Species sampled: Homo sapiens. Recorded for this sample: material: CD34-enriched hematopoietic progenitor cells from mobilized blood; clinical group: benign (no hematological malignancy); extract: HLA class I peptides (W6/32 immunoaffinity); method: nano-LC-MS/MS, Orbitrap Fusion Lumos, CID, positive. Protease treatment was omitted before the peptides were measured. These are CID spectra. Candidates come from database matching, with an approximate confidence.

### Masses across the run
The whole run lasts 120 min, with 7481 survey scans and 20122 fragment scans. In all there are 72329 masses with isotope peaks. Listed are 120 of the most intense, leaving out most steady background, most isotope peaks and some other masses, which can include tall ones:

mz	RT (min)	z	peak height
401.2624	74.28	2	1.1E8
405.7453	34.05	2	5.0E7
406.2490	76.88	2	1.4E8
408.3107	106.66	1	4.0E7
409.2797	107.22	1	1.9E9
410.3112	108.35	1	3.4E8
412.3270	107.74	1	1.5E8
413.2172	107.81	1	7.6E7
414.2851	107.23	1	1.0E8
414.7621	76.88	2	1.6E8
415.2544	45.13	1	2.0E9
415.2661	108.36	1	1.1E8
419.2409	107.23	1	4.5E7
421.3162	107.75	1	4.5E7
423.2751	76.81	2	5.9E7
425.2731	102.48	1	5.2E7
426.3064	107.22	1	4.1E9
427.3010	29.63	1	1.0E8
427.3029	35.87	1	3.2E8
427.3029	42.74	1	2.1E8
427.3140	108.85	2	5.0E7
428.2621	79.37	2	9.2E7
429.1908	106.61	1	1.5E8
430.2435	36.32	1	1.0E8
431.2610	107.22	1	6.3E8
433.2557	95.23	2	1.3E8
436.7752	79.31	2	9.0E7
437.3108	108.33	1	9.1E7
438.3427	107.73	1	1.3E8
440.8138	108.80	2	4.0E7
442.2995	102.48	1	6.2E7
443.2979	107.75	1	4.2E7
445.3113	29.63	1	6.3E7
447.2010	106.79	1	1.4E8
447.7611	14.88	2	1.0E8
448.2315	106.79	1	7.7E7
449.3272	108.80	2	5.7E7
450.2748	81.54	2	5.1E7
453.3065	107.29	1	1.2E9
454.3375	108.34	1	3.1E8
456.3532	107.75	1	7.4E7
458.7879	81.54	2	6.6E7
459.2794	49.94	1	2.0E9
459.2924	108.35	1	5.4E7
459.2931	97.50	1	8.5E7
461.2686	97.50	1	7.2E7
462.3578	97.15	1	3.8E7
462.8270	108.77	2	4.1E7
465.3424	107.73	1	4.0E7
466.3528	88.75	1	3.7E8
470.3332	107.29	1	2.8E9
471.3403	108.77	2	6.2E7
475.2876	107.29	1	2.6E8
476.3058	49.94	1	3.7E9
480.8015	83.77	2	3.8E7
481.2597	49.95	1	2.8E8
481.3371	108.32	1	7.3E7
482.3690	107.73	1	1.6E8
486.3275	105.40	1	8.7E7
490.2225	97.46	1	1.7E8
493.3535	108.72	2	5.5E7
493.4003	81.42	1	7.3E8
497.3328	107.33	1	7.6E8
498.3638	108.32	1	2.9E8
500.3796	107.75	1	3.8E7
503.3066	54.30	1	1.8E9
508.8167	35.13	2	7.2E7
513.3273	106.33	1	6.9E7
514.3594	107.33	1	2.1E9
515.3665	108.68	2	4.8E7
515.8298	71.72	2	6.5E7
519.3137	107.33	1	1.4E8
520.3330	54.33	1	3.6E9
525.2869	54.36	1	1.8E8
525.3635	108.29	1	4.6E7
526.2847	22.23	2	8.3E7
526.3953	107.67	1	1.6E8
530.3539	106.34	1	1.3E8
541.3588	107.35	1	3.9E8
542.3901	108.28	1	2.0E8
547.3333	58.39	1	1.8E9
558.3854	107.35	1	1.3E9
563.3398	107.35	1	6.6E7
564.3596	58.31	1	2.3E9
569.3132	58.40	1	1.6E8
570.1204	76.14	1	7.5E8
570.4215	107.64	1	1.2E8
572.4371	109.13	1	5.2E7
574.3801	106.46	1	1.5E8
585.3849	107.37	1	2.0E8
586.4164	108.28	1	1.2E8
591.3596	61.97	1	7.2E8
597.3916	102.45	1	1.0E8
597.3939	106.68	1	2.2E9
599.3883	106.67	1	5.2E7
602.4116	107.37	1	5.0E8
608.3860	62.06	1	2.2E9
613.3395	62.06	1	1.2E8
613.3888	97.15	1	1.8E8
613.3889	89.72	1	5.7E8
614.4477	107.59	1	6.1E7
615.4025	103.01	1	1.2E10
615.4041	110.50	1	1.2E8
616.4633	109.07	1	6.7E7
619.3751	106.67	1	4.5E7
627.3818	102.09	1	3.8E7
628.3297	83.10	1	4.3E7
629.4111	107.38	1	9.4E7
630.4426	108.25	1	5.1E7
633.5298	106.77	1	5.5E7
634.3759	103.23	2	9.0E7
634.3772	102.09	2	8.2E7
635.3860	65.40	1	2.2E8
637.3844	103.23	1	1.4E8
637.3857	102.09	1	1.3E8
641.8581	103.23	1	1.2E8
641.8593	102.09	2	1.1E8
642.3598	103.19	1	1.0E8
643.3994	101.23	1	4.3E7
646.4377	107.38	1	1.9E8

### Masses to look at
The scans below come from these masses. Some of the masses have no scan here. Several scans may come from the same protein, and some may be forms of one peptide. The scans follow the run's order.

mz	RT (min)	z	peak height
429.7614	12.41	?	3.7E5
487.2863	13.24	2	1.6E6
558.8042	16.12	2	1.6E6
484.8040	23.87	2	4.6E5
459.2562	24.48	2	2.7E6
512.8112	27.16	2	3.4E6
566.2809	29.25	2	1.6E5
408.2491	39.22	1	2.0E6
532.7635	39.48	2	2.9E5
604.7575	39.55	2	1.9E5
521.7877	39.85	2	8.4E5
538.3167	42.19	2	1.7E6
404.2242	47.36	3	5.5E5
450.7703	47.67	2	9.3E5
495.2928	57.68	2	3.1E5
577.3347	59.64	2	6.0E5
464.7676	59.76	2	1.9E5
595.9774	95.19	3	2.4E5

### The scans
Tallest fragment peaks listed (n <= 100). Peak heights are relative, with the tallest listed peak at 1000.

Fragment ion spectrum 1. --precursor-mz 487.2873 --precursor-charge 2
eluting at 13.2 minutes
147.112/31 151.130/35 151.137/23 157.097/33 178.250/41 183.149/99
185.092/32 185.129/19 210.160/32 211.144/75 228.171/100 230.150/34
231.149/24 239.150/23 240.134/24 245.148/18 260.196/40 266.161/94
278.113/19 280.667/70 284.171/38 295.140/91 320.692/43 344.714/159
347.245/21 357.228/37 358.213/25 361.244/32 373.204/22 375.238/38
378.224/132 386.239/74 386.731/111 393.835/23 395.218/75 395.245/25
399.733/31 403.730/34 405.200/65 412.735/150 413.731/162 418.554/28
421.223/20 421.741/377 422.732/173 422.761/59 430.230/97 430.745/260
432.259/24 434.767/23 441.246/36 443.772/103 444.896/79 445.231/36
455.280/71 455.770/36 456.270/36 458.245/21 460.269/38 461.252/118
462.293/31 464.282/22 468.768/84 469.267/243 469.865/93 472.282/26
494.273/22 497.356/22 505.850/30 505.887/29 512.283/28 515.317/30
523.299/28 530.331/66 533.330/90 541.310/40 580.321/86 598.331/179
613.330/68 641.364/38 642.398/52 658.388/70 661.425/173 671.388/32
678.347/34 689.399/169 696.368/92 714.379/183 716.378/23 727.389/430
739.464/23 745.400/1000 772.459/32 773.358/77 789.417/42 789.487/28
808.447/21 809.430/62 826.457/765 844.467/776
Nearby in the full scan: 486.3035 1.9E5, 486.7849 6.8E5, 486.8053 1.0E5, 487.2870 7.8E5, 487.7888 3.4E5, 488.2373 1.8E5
Assigned peaks: 260.196 (y2), 361.244 (y3), 462.293 (y4), 533.330 (y5), 661.425 (y6), 789.487 (y7), 395.245 (y7++), 443.772 (y8++), 185.092 (b2), 441.246 (b4), 512.283 (b5), 613.330 (b6), 714.379 (b7), 421.741 (b8++), 515.317 (y5-H2O), 772.459 (y7-NH3), 386.239 (y7-H2O++), 386.731 (y7-NH3++), 434.767 (y8-H2O++), 295.140 (b3-H2O), 494.273 (b5-H2O), 696.368 (b7-H2O), 412.735 (b8-H2O++), 157.097 (a2)
ID: SPQKATTKL, probability 99%
Source protein: CMRF35-like molecule 1 (CD300LF, Q8TDQ1)

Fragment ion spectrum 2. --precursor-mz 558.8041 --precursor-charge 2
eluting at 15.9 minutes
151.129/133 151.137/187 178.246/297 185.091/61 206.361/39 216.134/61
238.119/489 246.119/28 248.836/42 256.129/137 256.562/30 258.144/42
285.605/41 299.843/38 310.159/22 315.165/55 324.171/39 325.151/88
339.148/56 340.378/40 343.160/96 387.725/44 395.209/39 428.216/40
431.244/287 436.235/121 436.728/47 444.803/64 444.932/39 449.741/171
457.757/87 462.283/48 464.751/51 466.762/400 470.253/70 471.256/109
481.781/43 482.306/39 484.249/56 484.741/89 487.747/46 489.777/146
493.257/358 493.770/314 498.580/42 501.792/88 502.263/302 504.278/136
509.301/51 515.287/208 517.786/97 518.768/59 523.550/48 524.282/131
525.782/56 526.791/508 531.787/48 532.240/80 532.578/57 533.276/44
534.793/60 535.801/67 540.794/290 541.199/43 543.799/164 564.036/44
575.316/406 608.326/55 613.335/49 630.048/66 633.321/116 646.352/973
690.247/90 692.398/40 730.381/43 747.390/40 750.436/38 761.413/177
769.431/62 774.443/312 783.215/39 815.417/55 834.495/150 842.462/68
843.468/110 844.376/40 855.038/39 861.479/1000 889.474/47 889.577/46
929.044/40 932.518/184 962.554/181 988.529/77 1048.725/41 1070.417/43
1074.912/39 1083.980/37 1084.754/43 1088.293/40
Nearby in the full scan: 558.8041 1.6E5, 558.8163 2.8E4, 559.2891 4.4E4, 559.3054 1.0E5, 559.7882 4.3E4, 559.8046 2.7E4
Assigned peaks: 504.278 (y4), 575.316 (y5), 646.352 (y6), 774.443 (y7), 387.725 (y7++), 861.479 (y8), 431.244 (y8++), 932.518 (y9), 466.762 (y9++), 515.287 (y10++), 185.091 (b2), 256.129 (b3), 343.160 (b4), 471.256 (b5), 613.335 (b7), 769.431 (b8), 449.741 (b9++), 493.257 (b10++), 315.165 (y6-NH3++), 843.468 (y8-H2O), 457.757 (y9-H2O++), 238.119 (b3-H2O), 325.151 (b4-H2O), 524.282 (b6-H2O), 484.249 (b10-H2O++), 484.741 (b10-NH3++), 216.134 (int SK)
ID: SPASKAARESL, probability 99%
Source protein: Rho family-interacting cell polarization regulator 2 (RIPOR2, Q9Y4F9)

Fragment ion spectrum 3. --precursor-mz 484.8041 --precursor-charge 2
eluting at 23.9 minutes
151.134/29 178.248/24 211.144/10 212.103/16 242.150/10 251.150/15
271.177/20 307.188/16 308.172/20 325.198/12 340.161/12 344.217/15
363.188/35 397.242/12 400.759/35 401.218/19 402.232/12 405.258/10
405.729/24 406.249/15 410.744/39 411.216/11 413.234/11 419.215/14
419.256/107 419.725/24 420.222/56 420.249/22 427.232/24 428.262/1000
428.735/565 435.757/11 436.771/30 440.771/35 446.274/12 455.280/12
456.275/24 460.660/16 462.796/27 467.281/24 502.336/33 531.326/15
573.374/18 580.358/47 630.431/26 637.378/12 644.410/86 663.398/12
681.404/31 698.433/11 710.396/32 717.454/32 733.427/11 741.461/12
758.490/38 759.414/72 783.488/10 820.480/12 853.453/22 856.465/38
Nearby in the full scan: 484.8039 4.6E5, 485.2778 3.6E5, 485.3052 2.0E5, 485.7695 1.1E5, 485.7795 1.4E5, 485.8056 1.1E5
Assigned peaks: 502.336 (y4), 573.374 (y5), 644.410 (y6), 400.759 (y7++), 325.198 (b3), 580.358 (b6), 681.404 (b7), 419.256 (b8++), 271.177 (y2-NH3), 783.488 (y7-NH3), 440.771 (y8-NH3++), 307.188 (b3-H2O), 308.172 (b3-NH3), 663.398 (b7-H2O), 820.480 (b8-NH3), 410.744 (b8-NH3++)
ID: APRAALTRL, probability 99%
Source protein: Conserved oligomeric Golgi complex subunit 7 (COG7, P83436)

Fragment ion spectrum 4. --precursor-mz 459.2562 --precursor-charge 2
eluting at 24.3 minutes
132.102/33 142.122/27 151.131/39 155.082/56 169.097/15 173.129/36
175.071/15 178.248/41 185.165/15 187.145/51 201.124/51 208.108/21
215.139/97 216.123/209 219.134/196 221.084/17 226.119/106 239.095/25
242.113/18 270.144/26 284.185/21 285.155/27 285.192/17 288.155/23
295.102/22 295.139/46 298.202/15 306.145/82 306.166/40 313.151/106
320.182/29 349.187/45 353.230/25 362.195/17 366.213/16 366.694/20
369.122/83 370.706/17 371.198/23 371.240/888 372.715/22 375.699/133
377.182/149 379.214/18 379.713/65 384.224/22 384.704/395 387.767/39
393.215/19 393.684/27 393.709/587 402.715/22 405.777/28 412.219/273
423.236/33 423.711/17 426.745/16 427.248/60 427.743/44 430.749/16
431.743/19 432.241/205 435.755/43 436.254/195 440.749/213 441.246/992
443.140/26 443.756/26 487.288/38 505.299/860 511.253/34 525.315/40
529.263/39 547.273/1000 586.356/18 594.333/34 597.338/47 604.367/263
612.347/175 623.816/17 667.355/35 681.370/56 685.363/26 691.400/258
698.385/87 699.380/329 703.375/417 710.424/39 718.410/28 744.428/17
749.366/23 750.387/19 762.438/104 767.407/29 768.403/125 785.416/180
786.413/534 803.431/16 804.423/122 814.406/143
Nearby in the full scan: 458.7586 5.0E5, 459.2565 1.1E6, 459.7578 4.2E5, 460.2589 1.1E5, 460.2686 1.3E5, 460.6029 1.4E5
Assigned peaks: 132.102 (y1), 219.134 (y2), 306.166 (y3), 547.273 (y6), 703.375 (y7), 804.423 (y8), 402.715 (y8++), 215.139 (b2), 371.240 (b3), 525.315 (b5), 612.347 (b6), 699.380 (b7), 786.413 (b8), 393.709 (b8++), 201.124 (y2-H2O), 288.155 (y3-H2O), 529.263 (y6-H2O), 685.363 (y7-H2O), 353.230 (b3-H2O), 594.333 (b6-H2O), 681.370 (b7-H2O), 768.403 (b8-H2O), 384.704 (b8-H2O++), 187.145 (a2), 155.082 (int PG), 175.071 (int SS), 242.113 (int PGS)
ID: LTRPGSSSL, probability 99%
Source protein: Pleckstrin homology domain-containing family A member 2 (PLEKHA2, Q9HB19)

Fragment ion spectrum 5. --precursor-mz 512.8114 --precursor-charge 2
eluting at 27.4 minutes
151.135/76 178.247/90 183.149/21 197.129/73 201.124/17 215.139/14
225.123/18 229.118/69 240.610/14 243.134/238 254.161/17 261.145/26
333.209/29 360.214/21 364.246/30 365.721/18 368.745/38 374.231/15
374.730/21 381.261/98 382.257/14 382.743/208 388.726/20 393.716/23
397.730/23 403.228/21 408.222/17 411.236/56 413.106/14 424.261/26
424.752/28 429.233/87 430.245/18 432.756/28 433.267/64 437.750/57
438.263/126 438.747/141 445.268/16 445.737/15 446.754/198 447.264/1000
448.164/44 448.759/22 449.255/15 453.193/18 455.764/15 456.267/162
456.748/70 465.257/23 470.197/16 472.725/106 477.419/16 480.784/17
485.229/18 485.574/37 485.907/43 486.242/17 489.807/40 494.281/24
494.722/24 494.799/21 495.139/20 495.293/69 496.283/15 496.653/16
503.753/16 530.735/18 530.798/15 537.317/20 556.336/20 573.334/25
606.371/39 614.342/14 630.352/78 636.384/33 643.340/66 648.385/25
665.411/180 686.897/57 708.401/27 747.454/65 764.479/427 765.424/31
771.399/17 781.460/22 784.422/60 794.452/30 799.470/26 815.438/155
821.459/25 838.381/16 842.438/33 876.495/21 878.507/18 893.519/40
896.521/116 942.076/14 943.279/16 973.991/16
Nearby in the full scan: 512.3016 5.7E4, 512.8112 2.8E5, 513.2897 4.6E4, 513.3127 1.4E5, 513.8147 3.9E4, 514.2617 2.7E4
Assigned peaks: 261.145 (y2), 360.214 (y3), 556.336 (y5), 799.470 (y7), 896.521 (y8), 382.257 (b3), 665.411 (b6), 333.209 (b6++), 764.479 (b7), 382.743 (b7++), 893.519 (b8), 447.264 (b8++), 243.134 (y2-H2O), 781.460 (y7-H2O), 878.507 (y8-H2O), 364.246 (b3-H2O), 648.385 (b6-NH3), 747.454 (b7-NH3), 374.231 (b7-NH3++), 876.495 (b8-NH3), 438.263 (b8-H2O++), 438.747 (b8-NH3++), 197.129 (int PV), 201.124 (int VE-CO), 229.118 (int VE), 254.161 (int PR), 537.317 (int PRSPV), 636.384 (int PRSPVV)
ID: KPRSPVVEL, probability 99%
Source protein: Beta-adrenergic receptor kinase 1 (GRK2, P25098)

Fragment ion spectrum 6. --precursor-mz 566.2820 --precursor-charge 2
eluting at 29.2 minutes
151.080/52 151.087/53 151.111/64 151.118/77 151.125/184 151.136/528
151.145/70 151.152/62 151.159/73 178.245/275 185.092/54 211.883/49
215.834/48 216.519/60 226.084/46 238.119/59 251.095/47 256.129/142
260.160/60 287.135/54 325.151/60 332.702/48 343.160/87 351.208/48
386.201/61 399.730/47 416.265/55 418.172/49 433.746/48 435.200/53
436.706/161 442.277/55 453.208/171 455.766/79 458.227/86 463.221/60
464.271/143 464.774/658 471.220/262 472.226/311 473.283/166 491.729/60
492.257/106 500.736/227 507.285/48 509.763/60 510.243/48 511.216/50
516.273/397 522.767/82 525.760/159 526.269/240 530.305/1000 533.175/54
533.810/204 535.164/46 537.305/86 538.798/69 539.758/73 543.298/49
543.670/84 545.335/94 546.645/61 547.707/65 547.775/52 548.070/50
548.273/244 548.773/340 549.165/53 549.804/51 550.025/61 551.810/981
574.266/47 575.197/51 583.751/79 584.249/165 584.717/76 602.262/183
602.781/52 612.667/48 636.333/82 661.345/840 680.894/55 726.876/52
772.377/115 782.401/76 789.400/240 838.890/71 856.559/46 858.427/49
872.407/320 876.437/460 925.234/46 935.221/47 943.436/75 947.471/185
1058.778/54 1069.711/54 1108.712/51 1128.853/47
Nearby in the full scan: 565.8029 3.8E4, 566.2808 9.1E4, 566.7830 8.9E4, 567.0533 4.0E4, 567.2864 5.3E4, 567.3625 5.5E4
Assigned peaks: 260.160 (y3), 416.265 (y4), 473.283 (y5), 530.305 (y6), 661.345 (y7), 789.400 (y8), 876.437 (y9), 947.471 (y10), 522.767 (y11++), 185.092 (b2), 256.129 (b3), 343.160 (b4), 471.220 (b5), 602.262 (b6), 872.407 (b9), 436.706 (b9++), 943.436 (b10), 472.226 (b10++), 500.736 (b11++), 772.377 (y8-NH3), 858.427 (y9-H2O), 238.119 (b3-H2O), 325.151 (b4-H2O), 453.208 (b5-H2O), 584.249 (b6-H2O), 463.221 (b10-H2O++), 491.729 (b11-H2O++), 574.266 (a6), 287.135 (int ASQ)
ID: SPASQMGGRAGL, probability 99%
Source protein: Mastermind-like protein 1 (MAML1, Q92585)

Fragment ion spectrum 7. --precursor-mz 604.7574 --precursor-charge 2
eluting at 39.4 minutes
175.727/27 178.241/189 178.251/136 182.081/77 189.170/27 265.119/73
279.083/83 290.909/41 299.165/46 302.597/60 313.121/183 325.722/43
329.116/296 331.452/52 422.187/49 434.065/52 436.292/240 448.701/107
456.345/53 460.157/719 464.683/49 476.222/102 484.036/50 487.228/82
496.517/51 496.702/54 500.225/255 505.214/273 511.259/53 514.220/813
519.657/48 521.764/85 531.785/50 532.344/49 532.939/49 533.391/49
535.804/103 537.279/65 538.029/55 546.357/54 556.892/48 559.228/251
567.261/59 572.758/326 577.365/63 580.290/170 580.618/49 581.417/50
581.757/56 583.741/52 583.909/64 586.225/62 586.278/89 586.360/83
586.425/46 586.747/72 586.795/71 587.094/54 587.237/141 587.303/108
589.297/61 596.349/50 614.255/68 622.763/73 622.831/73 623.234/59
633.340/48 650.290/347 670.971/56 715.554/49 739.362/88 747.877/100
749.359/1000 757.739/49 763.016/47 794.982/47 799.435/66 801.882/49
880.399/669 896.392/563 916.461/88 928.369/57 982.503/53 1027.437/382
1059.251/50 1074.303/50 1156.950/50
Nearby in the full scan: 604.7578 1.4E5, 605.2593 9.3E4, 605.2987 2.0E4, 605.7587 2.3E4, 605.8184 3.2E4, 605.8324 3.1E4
Assigned peaks: 182.081 (y1), 313.121 (y2), 460.157 (y3), 559.228 (y4), 487.228 (b4), 650.290 (b5), 749.359 (b6), 896.392 (b7), 448.701 (b7++), 1027.437 (b8), 514.220 (b8++), 505.214 (b8-H2O++), 572.758 (p-CH4SO++), 279.083 (int M[Oxidation]M)
ID: TRNDYVM[Oxidation]MY, probability 75%; else TRNDYVMM[Oxidation]Y, probability 25%
Localization is not certain.
Source protein: Exportin-6 (XPO6, Q96QU8)

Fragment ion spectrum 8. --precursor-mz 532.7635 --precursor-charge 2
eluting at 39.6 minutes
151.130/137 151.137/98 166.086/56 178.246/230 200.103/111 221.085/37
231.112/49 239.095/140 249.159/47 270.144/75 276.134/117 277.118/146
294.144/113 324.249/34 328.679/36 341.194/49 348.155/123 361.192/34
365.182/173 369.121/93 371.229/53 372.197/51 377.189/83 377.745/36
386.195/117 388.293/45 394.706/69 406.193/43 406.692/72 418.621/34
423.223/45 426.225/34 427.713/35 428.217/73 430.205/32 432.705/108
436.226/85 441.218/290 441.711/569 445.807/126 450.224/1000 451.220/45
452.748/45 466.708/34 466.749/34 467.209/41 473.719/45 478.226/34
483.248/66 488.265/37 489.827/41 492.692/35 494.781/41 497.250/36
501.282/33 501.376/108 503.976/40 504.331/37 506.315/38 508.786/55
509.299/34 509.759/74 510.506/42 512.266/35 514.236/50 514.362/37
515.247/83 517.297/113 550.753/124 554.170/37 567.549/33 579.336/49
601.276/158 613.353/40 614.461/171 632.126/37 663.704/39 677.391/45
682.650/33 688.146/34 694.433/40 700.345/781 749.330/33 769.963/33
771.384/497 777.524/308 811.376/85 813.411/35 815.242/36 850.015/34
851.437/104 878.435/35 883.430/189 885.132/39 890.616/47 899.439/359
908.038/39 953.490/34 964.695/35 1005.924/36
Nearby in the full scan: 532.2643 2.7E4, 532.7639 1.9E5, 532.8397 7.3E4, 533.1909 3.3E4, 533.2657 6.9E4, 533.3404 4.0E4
Assigned peaks: 166.086 (y1), 294.144 (y2), 365.182 (y3), 341.194 (b3), 601.276 (b5), 700.345 (b6), 771.384 (b7), 386.195 (b7++), 899.439 (b8), 450.224 (b8++), 276.134 (y2-H2O), 277.118 (y2-NH3), 348.155 (y3-NH3), 377.189 (b7-H2O++), 441.218 (b8-H2O++), 441.711 (b8-NH3++), 200.103 (int AQ)
ID: SPREMVAQF, probability 99%
Source protein: Transforming growth factor beta activator LRRC33 (NRROS, Q86YC3)
Apparently also in the isolation window: SSLYIILKK [z=2] - 388.293 (y3), 451.220 (b4), 501.376 (y4), 614.461 (y5), 677.391 (b6), 777.524 (y6)

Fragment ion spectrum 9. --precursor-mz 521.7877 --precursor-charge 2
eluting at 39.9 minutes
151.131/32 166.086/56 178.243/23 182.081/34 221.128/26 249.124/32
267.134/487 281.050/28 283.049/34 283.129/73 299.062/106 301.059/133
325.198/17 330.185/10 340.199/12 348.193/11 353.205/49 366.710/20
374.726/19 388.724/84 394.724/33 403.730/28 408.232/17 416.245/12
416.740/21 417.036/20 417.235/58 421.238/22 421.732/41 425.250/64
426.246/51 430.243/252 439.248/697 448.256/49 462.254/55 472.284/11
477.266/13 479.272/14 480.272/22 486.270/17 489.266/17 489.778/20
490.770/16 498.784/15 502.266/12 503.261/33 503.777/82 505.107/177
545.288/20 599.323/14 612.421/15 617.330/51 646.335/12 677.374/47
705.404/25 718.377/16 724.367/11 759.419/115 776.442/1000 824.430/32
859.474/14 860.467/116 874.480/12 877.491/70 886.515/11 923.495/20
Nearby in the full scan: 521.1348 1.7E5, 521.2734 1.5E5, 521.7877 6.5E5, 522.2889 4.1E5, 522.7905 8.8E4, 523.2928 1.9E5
Assigned peaks: 166.086 (y1), 267.134 (y2), 617.330 (y6), 718.377 (y7), 874.480 (y8), 486.270 (y9++), 325.198 (b3), 426.246 (b4), 677.374 (b7), 776.442 (b8), 388.724 (b8++), 877.491 (b9), 439.248 (b9++), 249.124 (y2-H2O), 348.193 (y3-H2O), 502.266 (y5-H2O), 599.323 (y6-H2O), 477.266 (y9-H2O++), 408.232 (b4-H2O), 330.185 (b7-H2O++), 759.419 (b8-NH3), 859.474 (b9-H2O), 860.467 (b9-NH3), 430.243 (b9-H2O++)
ID: APRTPPGVTF, probability 99%
Source protein: Ras-related protein Rab-44 (RAB44, Q7Z6P3)

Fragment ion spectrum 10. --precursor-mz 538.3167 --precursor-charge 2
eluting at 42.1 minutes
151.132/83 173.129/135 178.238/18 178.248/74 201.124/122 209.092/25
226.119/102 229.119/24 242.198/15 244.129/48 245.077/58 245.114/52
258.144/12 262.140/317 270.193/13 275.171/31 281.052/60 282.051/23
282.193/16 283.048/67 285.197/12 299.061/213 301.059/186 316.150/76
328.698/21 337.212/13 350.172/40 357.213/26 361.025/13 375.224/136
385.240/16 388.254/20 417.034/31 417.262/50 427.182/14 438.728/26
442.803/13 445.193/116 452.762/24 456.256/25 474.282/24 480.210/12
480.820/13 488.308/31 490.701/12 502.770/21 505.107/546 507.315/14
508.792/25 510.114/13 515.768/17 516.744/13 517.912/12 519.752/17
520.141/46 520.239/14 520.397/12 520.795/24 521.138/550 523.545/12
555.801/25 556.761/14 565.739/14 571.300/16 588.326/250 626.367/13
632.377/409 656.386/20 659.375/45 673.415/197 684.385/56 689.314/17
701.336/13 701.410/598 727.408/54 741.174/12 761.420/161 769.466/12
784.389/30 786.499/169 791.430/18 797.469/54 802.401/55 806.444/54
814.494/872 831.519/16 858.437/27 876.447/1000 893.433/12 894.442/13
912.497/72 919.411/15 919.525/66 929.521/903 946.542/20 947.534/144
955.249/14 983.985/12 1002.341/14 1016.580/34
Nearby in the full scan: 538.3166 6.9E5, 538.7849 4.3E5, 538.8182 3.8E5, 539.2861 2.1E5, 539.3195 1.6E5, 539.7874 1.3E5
Assigned peaks: 262.140 (y2), 375.224 (y3), 488.308 (y4), 659.375 (y6), 806.444 (y7), 919.525 (y8), 270.193 (b2), 417.262 (b3), 474.282 (b4), 588.326 (b5), 701.410 (b6), 814.494 (b7), 929.521 (b8), 244.129 (y2-H2O), 245.114 (y2-NH3), 357.213 (y3-H2O), 571.300 (b5-NH3), 684.385 (b6-NH3), 797.469 (b7-NH3), 912.497 (b8-NH3), 456.256 (b8-H2O++), 242.198 (a2), 673.415 (a6), 786.499 (a7)
ID: RLFGNILDK, probability 99%
Source protein: DNA (cytosine-5)-methyltransferase 1 (DNMT1, P26358)

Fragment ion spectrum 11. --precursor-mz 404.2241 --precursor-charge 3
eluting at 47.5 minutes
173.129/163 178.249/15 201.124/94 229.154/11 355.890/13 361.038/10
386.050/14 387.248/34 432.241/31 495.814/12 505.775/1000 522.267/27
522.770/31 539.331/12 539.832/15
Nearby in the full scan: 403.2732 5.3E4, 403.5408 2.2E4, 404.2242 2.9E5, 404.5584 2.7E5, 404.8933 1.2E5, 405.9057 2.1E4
Assigned peaks: 432.241 (y7++), 505.775 (y8++), 201.124 (b2), 173.129 (a2)
ID: SLFDRQGFLK, probability 60%
Source protein: DENN domain-containing protein 4C (DENND4C, Q5VZ89), if the peptide is right

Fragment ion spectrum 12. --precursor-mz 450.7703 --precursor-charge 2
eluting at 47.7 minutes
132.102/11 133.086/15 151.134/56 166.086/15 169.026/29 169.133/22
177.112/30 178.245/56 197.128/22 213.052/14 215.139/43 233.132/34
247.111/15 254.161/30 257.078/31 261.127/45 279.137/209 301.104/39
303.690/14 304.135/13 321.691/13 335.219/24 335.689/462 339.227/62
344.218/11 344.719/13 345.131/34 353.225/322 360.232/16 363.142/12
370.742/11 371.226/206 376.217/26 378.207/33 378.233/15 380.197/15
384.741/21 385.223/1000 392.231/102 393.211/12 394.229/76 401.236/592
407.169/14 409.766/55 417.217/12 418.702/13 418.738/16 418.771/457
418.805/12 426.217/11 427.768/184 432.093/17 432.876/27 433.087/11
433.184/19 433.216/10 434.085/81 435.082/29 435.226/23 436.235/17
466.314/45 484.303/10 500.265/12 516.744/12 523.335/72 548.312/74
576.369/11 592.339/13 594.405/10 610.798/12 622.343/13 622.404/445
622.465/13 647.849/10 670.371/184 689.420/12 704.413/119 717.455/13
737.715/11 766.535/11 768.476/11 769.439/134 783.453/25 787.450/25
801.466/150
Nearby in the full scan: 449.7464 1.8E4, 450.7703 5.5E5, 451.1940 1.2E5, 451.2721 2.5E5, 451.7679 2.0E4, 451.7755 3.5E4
Assigned peaks: 132.102 (y1), 279.137 (y2), 378.207 (y3), 435.226 (y4), 548.312 (y5), 704.413 (y6), 801.466 (y7), 401.236 (y7++), 197.128 (b2), 466.314 (b4), 523.335 (b5), 622.404 (b6), 769.439 (b7), 385.223 (b7++), 215.139 (y2-CH4SO), 261.127 (y2-H2O), 417.217 (y4-H2O), 335.219 (b3-H2O), 376.217 (b7-H2O++), 169.133 (a2), 594.405 (a6), 418.771 (p-CH4SO++), 247.111 (int VM[Oxidation]), 254.161 (int PR), 304.135 (int GVM[Oxidation]), 670.371 (int PRLGVM[Oxidation])
ID: VPRLGVM[Oxidation]L, probability 99%
Source protein: Inositol-3-phosphate synthase 1 (ISYNA1, Q9NPH2)

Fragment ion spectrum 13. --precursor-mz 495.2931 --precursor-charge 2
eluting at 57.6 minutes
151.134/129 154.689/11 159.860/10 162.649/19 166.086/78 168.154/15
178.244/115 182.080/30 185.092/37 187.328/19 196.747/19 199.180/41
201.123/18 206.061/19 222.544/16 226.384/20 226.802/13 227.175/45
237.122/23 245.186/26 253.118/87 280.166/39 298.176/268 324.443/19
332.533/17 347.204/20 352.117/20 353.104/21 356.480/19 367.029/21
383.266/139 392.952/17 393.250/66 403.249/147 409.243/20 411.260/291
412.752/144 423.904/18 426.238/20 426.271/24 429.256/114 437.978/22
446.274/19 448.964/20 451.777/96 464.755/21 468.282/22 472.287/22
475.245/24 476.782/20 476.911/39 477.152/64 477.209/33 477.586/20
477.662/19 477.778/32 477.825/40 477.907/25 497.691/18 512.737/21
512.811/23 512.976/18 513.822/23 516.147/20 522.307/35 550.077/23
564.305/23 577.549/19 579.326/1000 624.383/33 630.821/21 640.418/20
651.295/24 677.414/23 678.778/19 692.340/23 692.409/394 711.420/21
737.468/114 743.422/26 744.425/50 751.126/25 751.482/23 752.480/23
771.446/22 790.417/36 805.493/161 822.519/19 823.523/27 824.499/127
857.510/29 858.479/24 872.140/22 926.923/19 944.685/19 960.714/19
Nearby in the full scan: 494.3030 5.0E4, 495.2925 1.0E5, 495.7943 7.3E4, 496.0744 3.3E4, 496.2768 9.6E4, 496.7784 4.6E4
Assigned peaks: 166.086 (y1), 253.118 (y2), 522.307 (y4), 579.326 (y5), 692.409 (y6), 805.493 (y7), 403.249 (y7++), 451.777 (y8++), 185.092 (b2), 298.176 (b3), 411.260 (b4), 468.282 (b5), 624.383 (b6), 737.468 (b7), 824.499 (b8), 412.752 (b8++), 280.166 (b3-H2O), 393.250 (b4-H2O), 383.266 (a4), 199.180 (int LI-CO), 201.123 (int IS), 227.175 (int LI)
ID: SPLIGRISF, probability 99%
Source protein: DDB1- and CUL4-associated factor 1 (DCAF1, Q9Y4B6)

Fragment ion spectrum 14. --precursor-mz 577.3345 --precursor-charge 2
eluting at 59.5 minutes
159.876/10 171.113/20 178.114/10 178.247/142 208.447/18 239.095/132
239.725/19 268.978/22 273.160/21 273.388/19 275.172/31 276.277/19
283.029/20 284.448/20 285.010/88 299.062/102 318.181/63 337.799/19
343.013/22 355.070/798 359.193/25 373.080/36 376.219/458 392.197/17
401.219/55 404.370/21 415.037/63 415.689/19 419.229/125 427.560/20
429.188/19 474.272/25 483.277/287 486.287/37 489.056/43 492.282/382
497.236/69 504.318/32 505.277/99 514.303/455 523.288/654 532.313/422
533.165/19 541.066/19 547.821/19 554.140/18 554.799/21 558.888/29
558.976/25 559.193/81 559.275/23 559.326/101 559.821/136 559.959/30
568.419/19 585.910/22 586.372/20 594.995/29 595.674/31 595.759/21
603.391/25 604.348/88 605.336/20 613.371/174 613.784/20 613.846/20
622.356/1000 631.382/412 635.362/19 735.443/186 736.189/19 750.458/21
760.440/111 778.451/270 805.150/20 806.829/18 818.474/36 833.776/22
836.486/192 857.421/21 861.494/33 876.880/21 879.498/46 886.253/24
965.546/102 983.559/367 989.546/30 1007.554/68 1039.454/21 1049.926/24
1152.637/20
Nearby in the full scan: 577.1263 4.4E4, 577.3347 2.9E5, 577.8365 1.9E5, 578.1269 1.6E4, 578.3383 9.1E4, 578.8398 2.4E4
Assigned peaks: 275.172 (y2), 376.219 (y3), 523.288 (y4), 622.356 (y5), 735.443 (y6), 836.486 (y7), 983.559 (y8), 492.282 (y8++), 171.113 (b2), 318.181 (b3), 419.229 (b4), 532.313 (b5), 631.382 (b6), 778.451 (b7), 879.498 (b8), 1007.554 (b9), 359.193 (y3-NH3), 505.277 (y4-H2O), 604.348 (y5-H2O), 605.336 (y5-NH3), 818.474 (y7-H2O), 965.546 (y8-H2O), 483.277 (y8-H2O++), 401.219 (b4-H2O), 514.303 (b5-H2O), 613.371 (b6-H2O), 760.440 (b7-H2O), 861.494 (b8-H2O), 989.546 (b9-H2O), 504.318 (a5), 603.391 (a6), 750.458 (a7)
ID: AVFTIVFTQK, probability 99%
Source protein: Kinesin-like protein KIF1B (KIF1B, O60333)

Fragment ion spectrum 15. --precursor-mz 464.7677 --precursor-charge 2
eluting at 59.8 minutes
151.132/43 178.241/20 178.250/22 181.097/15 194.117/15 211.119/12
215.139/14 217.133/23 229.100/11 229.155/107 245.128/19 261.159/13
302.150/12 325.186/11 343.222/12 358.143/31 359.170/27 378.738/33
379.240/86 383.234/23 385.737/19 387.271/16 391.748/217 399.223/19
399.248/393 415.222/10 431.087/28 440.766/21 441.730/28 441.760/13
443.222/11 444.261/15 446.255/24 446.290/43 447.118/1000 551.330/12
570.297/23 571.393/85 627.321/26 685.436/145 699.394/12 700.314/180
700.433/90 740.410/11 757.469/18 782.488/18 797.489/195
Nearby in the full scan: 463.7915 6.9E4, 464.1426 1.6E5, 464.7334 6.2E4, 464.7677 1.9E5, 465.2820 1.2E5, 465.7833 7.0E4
Assigned peaks: 571.393 (y5), 700.433 (y6), 797.489 (y7), 399.248 (y7++), 229.100 (b2), 358.143 (b3), 740.410 (b6), 399.223 (b7++)
ID: MPELRLGL, probability 99%
Source protein: AP-1 complex subunit mu-1 (AP1M1, Q9BXS5) (or a close relative)
Apparently also in the isolation window: GPFGPPM[Oxidation]PL [z=2] - 229.155 (y2), 302.150 (b3), 359.170 (b4), 570.297 (y5), 627.321 (y6), 700.314 (b7)

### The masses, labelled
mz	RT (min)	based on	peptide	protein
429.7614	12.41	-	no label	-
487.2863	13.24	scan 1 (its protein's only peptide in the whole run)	SPQKATTKL	CD300LF (rests on one peptide)
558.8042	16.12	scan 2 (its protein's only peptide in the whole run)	SPASKAARESL	RIPOR2 (rests on one peptide)
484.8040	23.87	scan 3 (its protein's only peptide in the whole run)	APRAALTRL	COG7 (rests on one peptide)
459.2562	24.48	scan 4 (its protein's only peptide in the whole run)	LTRPGSSSL	PLEKHA2 (rests on one peptide)
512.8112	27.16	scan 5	KPRSPVVEL	GRK2
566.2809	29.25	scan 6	SPASQMGGRAGL	MAML1
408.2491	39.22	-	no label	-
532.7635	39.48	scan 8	SPREMVAQF	NRROS
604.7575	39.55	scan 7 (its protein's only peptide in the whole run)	TRNDYVM[Oxidation]MY (site uncertain)	XPO6 (rests on one peptide)
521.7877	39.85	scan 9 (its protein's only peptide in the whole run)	APRTPPGVTF	RAB44 (rests on one peptide)
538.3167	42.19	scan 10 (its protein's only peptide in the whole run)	RLFGNILDK	DNMT1 (rests on one peptide)
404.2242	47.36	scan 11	SLFDRQGFLK (uncertain)	DENND4C, if the peptide is right
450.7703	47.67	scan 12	VPRLGVM[Oxidation]L	ISYNA1
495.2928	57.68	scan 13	SPLIGRISF	DCAF1
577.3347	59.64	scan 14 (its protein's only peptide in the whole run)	AVFTIVFTQK	KIF1B (rests on one peptide)
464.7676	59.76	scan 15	MPELRLGL	AP1M1 (or a close relative)
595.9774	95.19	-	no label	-